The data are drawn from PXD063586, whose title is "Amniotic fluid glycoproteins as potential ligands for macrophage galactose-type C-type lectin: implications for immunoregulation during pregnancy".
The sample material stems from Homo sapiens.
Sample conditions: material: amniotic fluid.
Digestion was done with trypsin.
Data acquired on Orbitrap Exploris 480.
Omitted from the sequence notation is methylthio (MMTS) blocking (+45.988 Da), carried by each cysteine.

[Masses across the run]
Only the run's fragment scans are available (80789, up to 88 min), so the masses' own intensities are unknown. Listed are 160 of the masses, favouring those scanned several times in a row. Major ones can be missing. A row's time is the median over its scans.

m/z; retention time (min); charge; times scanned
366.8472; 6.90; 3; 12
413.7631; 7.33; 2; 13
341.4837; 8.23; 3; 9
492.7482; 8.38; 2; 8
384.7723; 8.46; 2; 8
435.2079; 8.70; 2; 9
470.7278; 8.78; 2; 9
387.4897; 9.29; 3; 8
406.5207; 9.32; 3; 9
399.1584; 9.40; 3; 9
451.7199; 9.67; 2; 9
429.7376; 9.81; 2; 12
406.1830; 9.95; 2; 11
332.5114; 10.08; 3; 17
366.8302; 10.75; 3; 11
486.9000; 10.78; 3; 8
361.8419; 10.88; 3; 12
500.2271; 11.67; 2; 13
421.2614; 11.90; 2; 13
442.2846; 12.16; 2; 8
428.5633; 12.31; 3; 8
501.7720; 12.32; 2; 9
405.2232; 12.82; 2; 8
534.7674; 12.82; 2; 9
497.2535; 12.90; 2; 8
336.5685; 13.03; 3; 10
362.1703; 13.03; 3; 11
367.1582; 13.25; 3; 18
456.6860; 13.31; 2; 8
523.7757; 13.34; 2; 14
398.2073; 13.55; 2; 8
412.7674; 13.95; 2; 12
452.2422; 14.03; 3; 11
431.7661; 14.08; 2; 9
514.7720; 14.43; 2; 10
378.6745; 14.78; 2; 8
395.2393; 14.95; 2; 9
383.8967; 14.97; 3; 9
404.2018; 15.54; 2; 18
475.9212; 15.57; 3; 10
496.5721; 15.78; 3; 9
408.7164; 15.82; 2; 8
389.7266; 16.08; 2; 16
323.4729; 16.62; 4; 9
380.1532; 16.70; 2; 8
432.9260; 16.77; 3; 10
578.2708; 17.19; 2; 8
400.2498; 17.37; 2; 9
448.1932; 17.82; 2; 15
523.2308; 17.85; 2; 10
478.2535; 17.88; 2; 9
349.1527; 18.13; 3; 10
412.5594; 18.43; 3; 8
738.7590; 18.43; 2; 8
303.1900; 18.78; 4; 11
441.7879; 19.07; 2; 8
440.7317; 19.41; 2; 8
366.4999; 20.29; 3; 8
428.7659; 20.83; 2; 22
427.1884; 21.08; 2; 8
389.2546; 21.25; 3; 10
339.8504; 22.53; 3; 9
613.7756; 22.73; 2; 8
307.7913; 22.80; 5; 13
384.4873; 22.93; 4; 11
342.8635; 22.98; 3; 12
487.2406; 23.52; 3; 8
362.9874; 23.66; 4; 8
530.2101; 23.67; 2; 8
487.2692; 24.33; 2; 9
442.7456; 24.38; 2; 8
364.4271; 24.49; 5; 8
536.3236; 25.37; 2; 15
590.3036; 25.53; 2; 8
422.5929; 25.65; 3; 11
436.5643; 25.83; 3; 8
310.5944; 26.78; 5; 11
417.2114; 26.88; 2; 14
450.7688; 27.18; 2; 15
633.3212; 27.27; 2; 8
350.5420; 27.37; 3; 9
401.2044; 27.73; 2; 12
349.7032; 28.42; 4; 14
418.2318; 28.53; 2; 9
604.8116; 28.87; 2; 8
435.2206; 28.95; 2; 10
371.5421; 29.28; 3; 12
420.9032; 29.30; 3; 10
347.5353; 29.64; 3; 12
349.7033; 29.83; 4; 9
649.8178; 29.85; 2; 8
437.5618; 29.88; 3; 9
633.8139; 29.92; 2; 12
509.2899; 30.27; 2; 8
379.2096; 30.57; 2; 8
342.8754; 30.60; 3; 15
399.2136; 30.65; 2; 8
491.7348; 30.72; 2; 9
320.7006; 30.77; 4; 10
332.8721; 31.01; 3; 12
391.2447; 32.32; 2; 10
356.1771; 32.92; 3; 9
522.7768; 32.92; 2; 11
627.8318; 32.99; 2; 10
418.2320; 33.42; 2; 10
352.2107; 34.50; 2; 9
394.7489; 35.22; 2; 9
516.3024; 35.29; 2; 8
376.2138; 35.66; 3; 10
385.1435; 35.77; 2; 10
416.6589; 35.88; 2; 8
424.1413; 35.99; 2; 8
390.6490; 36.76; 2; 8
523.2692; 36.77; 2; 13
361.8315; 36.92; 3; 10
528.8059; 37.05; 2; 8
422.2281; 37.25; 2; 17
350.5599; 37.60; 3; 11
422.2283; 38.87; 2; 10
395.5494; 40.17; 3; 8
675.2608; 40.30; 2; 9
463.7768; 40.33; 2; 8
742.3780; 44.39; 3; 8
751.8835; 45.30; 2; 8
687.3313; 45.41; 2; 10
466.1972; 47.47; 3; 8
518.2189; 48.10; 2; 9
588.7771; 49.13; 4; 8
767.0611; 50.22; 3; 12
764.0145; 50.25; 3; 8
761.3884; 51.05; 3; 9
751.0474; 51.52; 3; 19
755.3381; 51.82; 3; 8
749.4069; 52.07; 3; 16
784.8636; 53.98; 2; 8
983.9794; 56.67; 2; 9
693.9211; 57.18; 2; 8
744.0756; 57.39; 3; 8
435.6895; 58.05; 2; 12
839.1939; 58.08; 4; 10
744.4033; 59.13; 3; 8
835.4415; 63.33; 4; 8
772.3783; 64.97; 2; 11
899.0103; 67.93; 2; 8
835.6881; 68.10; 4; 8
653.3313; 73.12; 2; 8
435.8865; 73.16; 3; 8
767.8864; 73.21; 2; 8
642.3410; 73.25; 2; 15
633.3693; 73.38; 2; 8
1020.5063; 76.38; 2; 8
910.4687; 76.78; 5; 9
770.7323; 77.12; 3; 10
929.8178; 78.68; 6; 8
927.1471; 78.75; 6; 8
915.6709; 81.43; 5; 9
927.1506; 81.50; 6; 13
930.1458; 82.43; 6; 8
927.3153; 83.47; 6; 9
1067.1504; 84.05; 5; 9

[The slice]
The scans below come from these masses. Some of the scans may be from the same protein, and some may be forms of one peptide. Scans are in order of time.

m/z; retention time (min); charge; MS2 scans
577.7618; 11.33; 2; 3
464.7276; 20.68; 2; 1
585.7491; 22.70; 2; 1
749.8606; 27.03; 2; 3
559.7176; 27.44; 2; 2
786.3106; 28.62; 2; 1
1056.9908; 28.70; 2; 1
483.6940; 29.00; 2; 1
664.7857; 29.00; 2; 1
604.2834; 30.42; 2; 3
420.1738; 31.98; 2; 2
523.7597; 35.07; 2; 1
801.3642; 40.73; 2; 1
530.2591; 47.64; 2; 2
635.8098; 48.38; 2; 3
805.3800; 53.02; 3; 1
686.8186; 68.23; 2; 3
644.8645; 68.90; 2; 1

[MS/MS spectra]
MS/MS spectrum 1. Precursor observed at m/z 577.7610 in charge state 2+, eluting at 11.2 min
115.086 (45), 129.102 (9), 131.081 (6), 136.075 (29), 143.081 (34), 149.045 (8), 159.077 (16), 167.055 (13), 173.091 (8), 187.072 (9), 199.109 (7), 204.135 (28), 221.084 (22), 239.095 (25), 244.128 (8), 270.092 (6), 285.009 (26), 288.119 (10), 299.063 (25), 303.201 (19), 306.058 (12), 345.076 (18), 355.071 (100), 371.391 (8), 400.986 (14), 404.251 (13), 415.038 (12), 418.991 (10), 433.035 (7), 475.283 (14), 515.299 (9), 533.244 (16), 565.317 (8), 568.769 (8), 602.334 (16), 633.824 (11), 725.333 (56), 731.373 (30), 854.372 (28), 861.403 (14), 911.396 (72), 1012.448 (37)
Top candidate: AATGECTATVGK
Confidence: very high, 99%
Fragment annotation: a2 (115.086), y1-H2O (129.102), internal-TG-CO (131.081), b2 (143.081), internal-TG (159.077), internal-AT (173.091), internal-GE (187.072), y2 (204.135), b3 (244.128), internal-TGE (288.119), y3 (303.201), y4 (404.251), y5 (475.283), y11-H2O^2 (533.244), y7 (725.333), y8 (854.372), y9 (911.396), y10 (1012.448)

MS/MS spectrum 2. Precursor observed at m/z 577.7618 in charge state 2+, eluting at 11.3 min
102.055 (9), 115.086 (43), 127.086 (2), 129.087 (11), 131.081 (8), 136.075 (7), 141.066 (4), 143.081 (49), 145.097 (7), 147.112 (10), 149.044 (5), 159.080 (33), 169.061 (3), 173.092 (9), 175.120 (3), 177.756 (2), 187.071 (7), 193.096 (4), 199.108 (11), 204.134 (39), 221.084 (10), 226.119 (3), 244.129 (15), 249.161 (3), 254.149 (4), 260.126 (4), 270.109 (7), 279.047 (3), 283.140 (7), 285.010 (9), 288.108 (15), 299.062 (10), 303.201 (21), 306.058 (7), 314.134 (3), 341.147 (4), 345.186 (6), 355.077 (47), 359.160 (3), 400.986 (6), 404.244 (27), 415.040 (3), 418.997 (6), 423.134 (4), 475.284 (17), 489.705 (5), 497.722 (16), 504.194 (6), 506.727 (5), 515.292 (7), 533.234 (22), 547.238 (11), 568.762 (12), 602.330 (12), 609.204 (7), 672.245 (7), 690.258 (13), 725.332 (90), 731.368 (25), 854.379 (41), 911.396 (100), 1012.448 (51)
Same precursor as scan 1 and at about the same time. The peaks in common include that scan's y2, y3, y4, y5, y7, y8, y9 and y10.
Top candidate: AATGECTATVGK
Confidence: very high, 99%
Fragment annotation: Imm-E (102.055), a2 (115.086), b2 (143.081), internal-AT-CO (145.097), y1 (147.112), internal-GE-H2O (169.061), internal-AT (173.092), internal-GE (187.071), y2 (204.134), b3-H2O (226.119), b3 (244.129), internal-EC (279.047), b4-H2O (283.140), y3 (303.201), y4 (404.244), internal-CTAT (423.134), y5 (475.284), y10-H2O^2 (497.722), y10^2 (506.727), y11-H2O^2 (533.234), p-H2O^2 (568.762), y7 (725.332), y8 (854.379), y9 (911.396), y10 (1012.448)

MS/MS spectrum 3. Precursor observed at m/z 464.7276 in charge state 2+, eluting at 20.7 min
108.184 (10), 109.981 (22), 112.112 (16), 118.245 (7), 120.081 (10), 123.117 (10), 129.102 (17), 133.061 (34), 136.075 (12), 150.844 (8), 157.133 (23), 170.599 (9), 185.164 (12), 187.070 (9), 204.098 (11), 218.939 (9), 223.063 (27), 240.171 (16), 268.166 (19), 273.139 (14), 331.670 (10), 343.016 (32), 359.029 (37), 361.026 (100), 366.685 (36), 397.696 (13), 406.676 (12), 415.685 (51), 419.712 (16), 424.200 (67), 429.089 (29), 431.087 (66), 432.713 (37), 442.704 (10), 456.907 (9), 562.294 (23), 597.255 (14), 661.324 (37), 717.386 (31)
Top candidate: not identified

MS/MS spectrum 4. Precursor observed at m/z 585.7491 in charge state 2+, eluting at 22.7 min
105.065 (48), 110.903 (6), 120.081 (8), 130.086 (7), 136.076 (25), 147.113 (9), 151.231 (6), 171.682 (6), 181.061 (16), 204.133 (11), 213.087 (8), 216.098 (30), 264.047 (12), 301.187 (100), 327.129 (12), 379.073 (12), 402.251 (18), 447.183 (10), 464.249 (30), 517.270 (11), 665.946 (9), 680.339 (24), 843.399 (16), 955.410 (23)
Top candidate: SQNCDIYPGK
Confidence: very high, 99%
Fragment annotation: y1-NH3 (130.086), Imm-Y (136.076), y1 (147.113), y2 (204.133), b2 (216.098), internal-NC (264.047), y3 (301.187), internal-NCD (379.073), y4 (464.249), y8 (955.410)

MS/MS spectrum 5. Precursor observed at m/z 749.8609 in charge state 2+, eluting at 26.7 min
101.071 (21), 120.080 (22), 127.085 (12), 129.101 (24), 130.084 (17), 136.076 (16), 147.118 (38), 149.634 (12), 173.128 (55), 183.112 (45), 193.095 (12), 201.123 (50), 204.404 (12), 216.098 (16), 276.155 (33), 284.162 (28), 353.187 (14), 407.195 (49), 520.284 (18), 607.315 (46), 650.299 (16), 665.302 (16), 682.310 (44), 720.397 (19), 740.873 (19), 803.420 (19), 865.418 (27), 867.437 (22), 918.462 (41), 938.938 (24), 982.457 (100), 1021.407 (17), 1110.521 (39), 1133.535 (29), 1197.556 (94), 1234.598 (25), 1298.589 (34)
Top candidate: VTTSQDM(ox)LSIMEK
Confidence: very high, 99%
Fragment annotation: Imm-Q (101.071), y1-H2O (129.101), y1-NH3 (130.084), a2 (173.128), b2-H2O (183.112), b2 (201.123), internal-SQ (216.098), y2 (276.155), b3-H2O (284.162), y3 (407.195), y4 (520.284), y5 (607.315), y6 (720.397), y7 (867.437), y8-CH4SO (918.462), y8 (982.457), y9 (1110.521), y10 (1197.556), y11-CH4SO (1234.598), y11 (1298.589)

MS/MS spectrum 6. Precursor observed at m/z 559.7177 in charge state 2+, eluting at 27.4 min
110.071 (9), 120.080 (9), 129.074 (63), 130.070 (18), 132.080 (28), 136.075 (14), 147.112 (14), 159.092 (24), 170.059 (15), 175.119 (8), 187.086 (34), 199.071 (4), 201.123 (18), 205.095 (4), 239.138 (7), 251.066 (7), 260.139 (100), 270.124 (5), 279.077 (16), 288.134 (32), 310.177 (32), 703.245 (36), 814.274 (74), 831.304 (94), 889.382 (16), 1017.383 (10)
Top candidate: TWQDCEYK
Confidence: very high, 99%
Fragment annotation: Imm-Y (136.075), y1 (147.112), Imm-W (159.092), a2 (260.139), b2-H2O (270.124), b2 (288.134), y2 (310.177), y5 (703.245), y6-NH3 (814.274), y6 (831.304), y7 (1017.383)

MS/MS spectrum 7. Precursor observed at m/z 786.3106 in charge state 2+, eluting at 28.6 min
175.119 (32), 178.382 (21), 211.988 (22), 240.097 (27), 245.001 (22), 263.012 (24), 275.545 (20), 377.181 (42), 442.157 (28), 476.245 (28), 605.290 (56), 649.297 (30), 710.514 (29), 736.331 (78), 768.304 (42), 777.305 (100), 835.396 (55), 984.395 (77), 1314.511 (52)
Top candidate: QESDQCVMEVSDR
Confidence: very high, 99%
Fragment annotation: y1 (175.119), b2-H2O (240.097), y3 (377.181), b4-H2O (442.157), y4 (476.245), y5 (605.290), y6 (736.331), p-H2O^2 (777.305), y7 (835.396), y8 (984.395), y11 (1314.511)

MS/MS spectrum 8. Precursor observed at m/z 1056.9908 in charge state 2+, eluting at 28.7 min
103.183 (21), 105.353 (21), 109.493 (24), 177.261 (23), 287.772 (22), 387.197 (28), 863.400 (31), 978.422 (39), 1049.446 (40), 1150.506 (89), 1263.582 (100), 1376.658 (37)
Top candidate: YTADGTQLLTADSSGGSTPDR
Confidence: high, 90%
Fragment annotation: y3 (387.197), y9 (863.400), y10 (978.422), y11 (1049.446), y12 (1150.506), y13 (1263.582), y14 (1376.658)

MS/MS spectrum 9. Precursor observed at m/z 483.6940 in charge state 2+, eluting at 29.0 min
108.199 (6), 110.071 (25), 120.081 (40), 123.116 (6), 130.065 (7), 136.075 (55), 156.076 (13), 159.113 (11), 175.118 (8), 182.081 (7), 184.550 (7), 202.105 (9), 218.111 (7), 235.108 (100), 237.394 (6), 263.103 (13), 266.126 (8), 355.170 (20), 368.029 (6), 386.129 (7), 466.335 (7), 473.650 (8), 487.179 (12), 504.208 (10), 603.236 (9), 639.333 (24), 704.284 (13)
Top candidate: DFTCVHQA
Confidence: high, 95%
Fragment annotation: Imm-H (110.071), Imm-F (120.081), y2 (218.111), a2 (235.108), b2 (263.103), internal-HQ (266.126), y3 (355.170), internal-CVH (386.129), internal-TCVH (487.179), y5 (603.236), y6 (704.284)

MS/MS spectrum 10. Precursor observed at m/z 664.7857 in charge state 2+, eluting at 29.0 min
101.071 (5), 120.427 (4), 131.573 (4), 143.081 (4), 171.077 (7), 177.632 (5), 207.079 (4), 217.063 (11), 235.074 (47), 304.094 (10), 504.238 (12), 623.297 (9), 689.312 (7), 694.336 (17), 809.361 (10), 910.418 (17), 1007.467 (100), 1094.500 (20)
Top candidate: M(ox)SSPTDASVICR
Confidence: very high, 99%
Fragment annotation: b2-CH4SO (171.077), a2 (207.079), b2-H2O (217.063), b2 (235.074), b3-H2O (304.094), y9^2 (504.238), y5 (623.297), y6 (694.336), y7 (809.361), y8 (910.418), y9 (1007.467), y10 (1094.500)

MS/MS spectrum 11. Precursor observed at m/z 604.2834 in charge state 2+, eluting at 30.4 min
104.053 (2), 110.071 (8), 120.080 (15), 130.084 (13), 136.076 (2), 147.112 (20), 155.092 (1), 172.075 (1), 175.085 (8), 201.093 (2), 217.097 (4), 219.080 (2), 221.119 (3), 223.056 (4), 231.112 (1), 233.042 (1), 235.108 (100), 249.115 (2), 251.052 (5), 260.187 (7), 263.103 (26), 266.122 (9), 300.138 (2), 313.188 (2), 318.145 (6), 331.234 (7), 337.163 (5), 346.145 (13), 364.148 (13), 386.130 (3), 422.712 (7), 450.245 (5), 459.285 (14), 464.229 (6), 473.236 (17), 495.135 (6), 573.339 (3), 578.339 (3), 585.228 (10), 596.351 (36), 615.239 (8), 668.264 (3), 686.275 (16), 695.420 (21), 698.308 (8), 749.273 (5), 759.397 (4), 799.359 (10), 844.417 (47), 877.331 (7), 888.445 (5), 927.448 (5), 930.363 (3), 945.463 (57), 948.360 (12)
Relative to scan 9, this peptide measures about 241.18 Da heavier. Recurring here: scan 9's b2. Shifted by that mass: scan 9's y3 to 596.351 (y5 here), y5 to 844.417 (y7 here), y6 to 945.463 (y8 here).
Top candidate: DFTCVHQALK
Confidence: very high, 99%
Fragment annotation: Imm-H (110.071), Imm-F (120.080), y1-NH3 (130.084), y1 (147.112), internal-TC-CO (223.056), internal-TC-H2O (233.042), a2 (235.108), internal-TC (251.052), b2 (263.103), internal-HQ (266.122), internal-QAL (313.188), y3 (331.234), internal-HQA (337.163), b3 (364.148), internal-CVH (386.130), y7^2 (422.712), internal-HQAL (450.245), y8-H2O^2 (464.229), y8^2 (473.236), b4-H2O (495.135), y5 (596.351), y6 (695.420), b6 (749.273), y7 (844.417), b7 (877.331), y8-H2O (927.448), b8-H2O (930.363), y8 (945.463)

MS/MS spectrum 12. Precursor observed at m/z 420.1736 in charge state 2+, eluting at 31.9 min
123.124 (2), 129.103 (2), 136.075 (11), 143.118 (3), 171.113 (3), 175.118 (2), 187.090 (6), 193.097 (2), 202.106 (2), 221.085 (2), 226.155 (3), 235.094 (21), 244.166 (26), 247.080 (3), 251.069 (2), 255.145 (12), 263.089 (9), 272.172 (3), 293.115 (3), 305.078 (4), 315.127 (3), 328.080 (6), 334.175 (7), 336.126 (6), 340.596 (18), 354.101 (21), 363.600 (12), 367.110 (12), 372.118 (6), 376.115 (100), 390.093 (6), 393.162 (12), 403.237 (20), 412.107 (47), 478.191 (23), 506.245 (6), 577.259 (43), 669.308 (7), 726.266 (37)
Top candidate: ICVGCPR
Confidence: very high, 98%
Fragment annotation: y1 (175.118), a2 (235.094), y2-NH3 (255.145), b2 (263.089), y2 (272.172), y4 (478.191), y5 (577.259)

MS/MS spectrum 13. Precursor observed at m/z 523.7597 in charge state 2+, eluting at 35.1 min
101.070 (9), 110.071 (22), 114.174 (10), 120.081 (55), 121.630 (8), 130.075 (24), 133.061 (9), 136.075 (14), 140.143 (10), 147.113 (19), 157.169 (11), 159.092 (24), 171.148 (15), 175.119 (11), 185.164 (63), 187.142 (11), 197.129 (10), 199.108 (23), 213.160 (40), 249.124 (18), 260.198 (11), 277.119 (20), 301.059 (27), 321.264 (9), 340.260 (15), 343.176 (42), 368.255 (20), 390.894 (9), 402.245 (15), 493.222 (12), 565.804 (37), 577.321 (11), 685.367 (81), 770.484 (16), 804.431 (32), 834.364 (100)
Top candidate: LVCPADNLR
Confidence: high, 95%
Fragment annotation: y1 (175.119), a2 (185.164), b2 (213.160), y3 (402.245), y6 (685.367), y7 (834.364)

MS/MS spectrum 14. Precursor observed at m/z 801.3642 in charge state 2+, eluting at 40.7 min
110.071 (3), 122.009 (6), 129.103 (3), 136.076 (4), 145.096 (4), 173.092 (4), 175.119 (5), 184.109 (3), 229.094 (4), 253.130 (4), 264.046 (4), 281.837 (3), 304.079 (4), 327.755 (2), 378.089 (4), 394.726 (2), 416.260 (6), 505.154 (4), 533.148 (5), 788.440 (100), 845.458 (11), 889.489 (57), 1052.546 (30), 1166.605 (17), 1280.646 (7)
Top candidate: ATCNNYTPQFQLR
Confidence: very high, 99%
Fragment annotation: Imm-Y (136.076), a2 (145.096), b2 (173.092), y1 (175.119), internal-NN (229.094), internal-CN (264.046), b3-H2O (304.079), internal-CNN (378.089), y6^2 (394.726), y3 (416.260), b5-NH3 (533.148), y6 (788.440), y7 (889.489), y8 (1052.546), y9 (1166.605), y10 (1280.646)

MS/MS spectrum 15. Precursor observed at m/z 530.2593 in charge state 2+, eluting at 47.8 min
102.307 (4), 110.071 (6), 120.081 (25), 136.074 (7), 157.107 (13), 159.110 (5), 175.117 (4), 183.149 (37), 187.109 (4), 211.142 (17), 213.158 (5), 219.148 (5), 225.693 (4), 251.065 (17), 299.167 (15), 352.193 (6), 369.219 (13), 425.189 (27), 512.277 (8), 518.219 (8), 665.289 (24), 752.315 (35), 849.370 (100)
Top candidate: PLPSFCPPR
Confidence: very high, 99%
Fragment annotation: Imm-F (120.081), y1-H2O (157.107), y1 (175.117), a2 (183.149), b2 (211.142), y3-NH3 (352.193), y3 (369.219), y7^2 (425.189), y4 (518.219), y5 (665.289), y6 (752.315), y7 (849.370)

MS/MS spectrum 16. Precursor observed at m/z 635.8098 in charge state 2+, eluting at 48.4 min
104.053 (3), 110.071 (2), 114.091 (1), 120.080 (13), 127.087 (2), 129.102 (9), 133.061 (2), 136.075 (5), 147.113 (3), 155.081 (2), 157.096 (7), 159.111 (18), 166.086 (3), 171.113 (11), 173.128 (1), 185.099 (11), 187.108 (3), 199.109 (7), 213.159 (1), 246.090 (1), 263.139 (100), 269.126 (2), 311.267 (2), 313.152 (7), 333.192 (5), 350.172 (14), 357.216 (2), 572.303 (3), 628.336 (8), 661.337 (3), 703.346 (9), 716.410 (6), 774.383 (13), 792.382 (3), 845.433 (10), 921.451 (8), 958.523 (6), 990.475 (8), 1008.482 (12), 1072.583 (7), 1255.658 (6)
Top candidate: KVETNMAFSPF
Confidence: very high, 99%
Fragment annotation: Imm-M (104.053), Imm-F (120.080), y1 (166.086), internal-NM (246.090), y2 (263.139), y3 (350.172), b3 (357.216), b5 (572.303), b6 (703.346), b7 (774.383), b8 (921.451), b9-H2O (990.475), b9 (1008.482)

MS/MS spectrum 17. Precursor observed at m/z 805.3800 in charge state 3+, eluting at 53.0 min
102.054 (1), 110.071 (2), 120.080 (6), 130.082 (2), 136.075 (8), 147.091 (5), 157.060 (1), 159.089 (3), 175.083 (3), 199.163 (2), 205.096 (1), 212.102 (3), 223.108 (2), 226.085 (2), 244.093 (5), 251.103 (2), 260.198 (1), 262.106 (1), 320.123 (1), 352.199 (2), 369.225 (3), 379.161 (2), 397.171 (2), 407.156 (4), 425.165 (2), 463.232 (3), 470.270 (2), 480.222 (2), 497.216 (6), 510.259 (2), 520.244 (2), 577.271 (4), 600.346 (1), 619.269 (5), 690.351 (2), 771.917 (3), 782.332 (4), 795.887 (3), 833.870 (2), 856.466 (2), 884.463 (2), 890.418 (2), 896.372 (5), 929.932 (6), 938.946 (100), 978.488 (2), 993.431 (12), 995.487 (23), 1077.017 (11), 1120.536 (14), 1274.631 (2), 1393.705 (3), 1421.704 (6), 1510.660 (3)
Top candidate: SSSYLPLRPSEGFPNYCTPPR
Confidence: very high, 99%
Fragment annotation: Imm-E (102.054), Imm-F (120.080), Imm-Y (136.075), b2-H2O (157.060), internal-GF (205.096), internal-PN (212.102), internal-SY-CO (223.108), b3-H2O (244.093), internal-SY (251.103), b3 (262.106), y3-NH3 (352.199), y3 (369.225), a4 (397.171), b4-H2O (407.156), b4 (425.165), y4 (470.270), y8^2 (497.216), b5-H2O (520.244), y5 (619.269), y6 (782.332), y14^2 (833.870), y15^2 (890.418), y7 (896.372), y16-H2O^2 (929.932), y16^2 (938.946), y8 (993.431), y17^2 (995.487), y18^2 (1077.017), y19^2 (1120.536), b12 (1274.631), a13 (1393.705), b13 (1421.704), y13 (1510.660)

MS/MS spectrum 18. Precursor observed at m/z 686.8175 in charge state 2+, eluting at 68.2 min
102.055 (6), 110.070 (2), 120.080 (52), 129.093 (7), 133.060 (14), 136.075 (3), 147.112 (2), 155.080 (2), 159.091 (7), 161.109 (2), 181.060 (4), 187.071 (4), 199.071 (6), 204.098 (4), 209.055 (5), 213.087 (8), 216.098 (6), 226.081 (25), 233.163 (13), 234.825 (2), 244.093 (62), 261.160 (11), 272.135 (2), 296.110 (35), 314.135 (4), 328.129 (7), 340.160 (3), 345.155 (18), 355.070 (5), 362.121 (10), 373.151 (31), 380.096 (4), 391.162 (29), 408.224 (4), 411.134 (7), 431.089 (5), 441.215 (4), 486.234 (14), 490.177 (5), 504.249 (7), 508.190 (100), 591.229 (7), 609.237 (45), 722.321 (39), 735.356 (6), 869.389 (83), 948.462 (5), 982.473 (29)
Top candidate: ENFLFLTPDCK
Confidence: very high, 99%
Fragment annotation: a1 (102.055), Imm-F (120.080), y1 (147.112), internal-PD (213.087), a2 (216.098), b2-H2O (226.081), internal-FL-CO (233.163), b2 (244.093), internal-FL (261.160), y2 (296.110), internal-TPD (314.135), b3-H2O (373.151), b3 (391.162), y3 (411.134), b4-H2O (486.234), y4-H2O (490.177), b4 (504.249), y4 (508.190), y5-H2O (591.229), y5 (609.237), y6 (722.321), y7 (869.389), y8 (982.473)

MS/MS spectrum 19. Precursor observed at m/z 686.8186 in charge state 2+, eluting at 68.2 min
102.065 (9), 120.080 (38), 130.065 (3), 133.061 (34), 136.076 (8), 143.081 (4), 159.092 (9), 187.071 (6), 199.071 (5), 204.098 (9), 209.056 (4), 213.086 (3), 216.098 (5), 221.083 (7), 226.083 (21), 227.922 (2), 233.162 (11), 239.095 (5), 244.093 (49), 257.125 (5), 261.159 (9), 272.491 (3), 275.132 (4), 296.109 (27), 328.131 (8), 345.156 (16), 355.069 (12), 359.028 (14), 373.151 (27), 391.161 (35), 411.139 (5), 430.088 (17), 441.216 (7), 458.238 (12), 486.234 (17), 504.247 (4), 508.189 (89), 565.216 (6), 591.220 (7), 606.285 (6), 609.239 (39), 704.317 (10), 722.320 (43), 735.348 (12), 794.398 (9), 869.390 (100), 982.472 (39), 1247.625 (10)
Same precursor as scan 18 and at about the same time. Recurring here: that scan's b4, y2, y3, y4, y5, y6, y7 and y8.
Top candidate: ENFLFLTPDCK
Confidence: very high, 99%
Fragment annotation: Imm-F (120.080), internal-PD (213.086), a2 (216.098), b2-H2O (226.083), b2 (244.093), internal-FL (261.159), y2 (296.109), b3-H2O (373.151), b3 (391.161), y3 (411.139), b4-H2O (486.234), b4 (504.247), y4 (508.189), y5-H2O (591.220), y5 (609.239), y6-H2O (704.317), y6 (722.320), y7 (869.390), y8 (982.472)

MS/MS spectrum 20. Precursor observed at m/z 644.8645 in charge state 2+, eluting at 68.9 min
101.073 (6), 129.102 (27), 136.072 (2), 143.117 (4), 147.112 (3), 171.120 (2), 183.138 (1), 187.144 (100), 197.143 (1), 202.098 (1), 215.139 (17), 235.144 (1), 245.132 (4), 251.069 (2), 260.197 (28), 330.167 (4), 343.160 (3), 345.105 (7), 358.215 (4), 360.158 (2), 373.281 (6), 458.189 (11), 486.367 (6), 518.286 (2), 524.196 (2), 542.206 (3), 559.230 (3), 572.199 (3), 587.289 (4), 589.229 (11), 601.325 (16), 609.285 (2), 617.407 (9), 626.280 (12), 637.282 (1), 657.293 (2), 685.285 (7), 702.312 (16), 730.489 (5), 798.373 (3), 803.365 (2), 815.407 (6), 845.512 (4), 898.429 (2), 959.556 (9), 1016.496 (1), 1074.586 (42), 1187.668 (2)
Top candidate: LTDNRLQSTLK
Confidence: high, 95%
Fragment annotation: y1-H2O (129.102), y1 (147.112), a2 (187.144), b2 (215.139), y2 (260.197), b3 (330.167), y7 (845.512), y8 (959.556), y9 (1074.586)

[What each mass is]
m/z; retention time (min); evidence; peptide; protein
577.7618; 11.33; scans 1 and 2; AATGECTATVGK; KNG1
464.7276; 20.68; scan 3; unlabelled; -
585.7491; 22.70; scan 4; SQNCDIYPGK; KNG1
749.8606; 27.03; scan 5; VTTSQDM(ox)LSIMEK; SERPING1
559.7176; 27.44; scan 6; TWQDCEYK; KNG1
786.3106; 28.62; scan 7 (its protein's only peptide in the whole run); QESDQCVMEVSDR; TFF2 (rests on one peptide)
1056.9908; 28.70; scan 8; YTADGTQLLTADSSGGSTPDR; SUSD2
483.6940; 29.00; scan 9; DFTCVHQA; SERPING1
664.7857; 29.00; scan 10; M(ox)SSPTDASVICR; SUSD2
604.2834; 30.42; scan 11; DFTCVHQALK; SERPING1
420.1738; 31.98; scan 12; ICVGCPR; KNG1
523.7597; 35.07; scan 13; LVCPADNLR; VWF
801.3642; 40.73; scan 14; ATCNNYTPQFQLR; KPRP (or a close relative), a contaminant
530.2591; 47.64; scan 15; PLPSFCPPR; KPRP (or a close relative), a contaminant
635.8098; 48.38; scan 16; KVETNMAFSPF; SERPING1
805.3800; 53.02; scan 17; SSSYLPLRPSEGFPNYCTPPR; KPRP (or a close relative), a contaminant
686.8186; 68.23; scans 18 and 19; ENFLFLTPDCK; KNG1
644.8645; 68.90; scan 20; LTDNRLQSTLK; CD109

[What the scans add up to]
- Scans 1, 2, 4, 6, 12, 18 and 19: 5 peptides of Kininogen-1 (KNG1, P01042). These scans cover residues 90-97, 102-113, 209-219, 245-254 and 263-269 of its 644 residues.
- Scans 5, 9, 11 and 16: 4 peptides of Plasma protease C1 inhibitor (SERPING1, P05155). These scans cover residues 162-172, 202-211 and 403-415 of its 500 residues.
- Scans 8 and 10: 2 peptides of Sushi domain-containing protein 2 (SUSD2, Q9UGT4). These scans cover residues 85-96 and 368-388 of its 822 residues.
- Scans 14, 15 and 17: 3 peptides of Keratinocyte proline-rich protein (KPRP, Q5T749), a common contaminant. These scans cover residues 199-211, 279-299 and 378-386 of its 579 residues.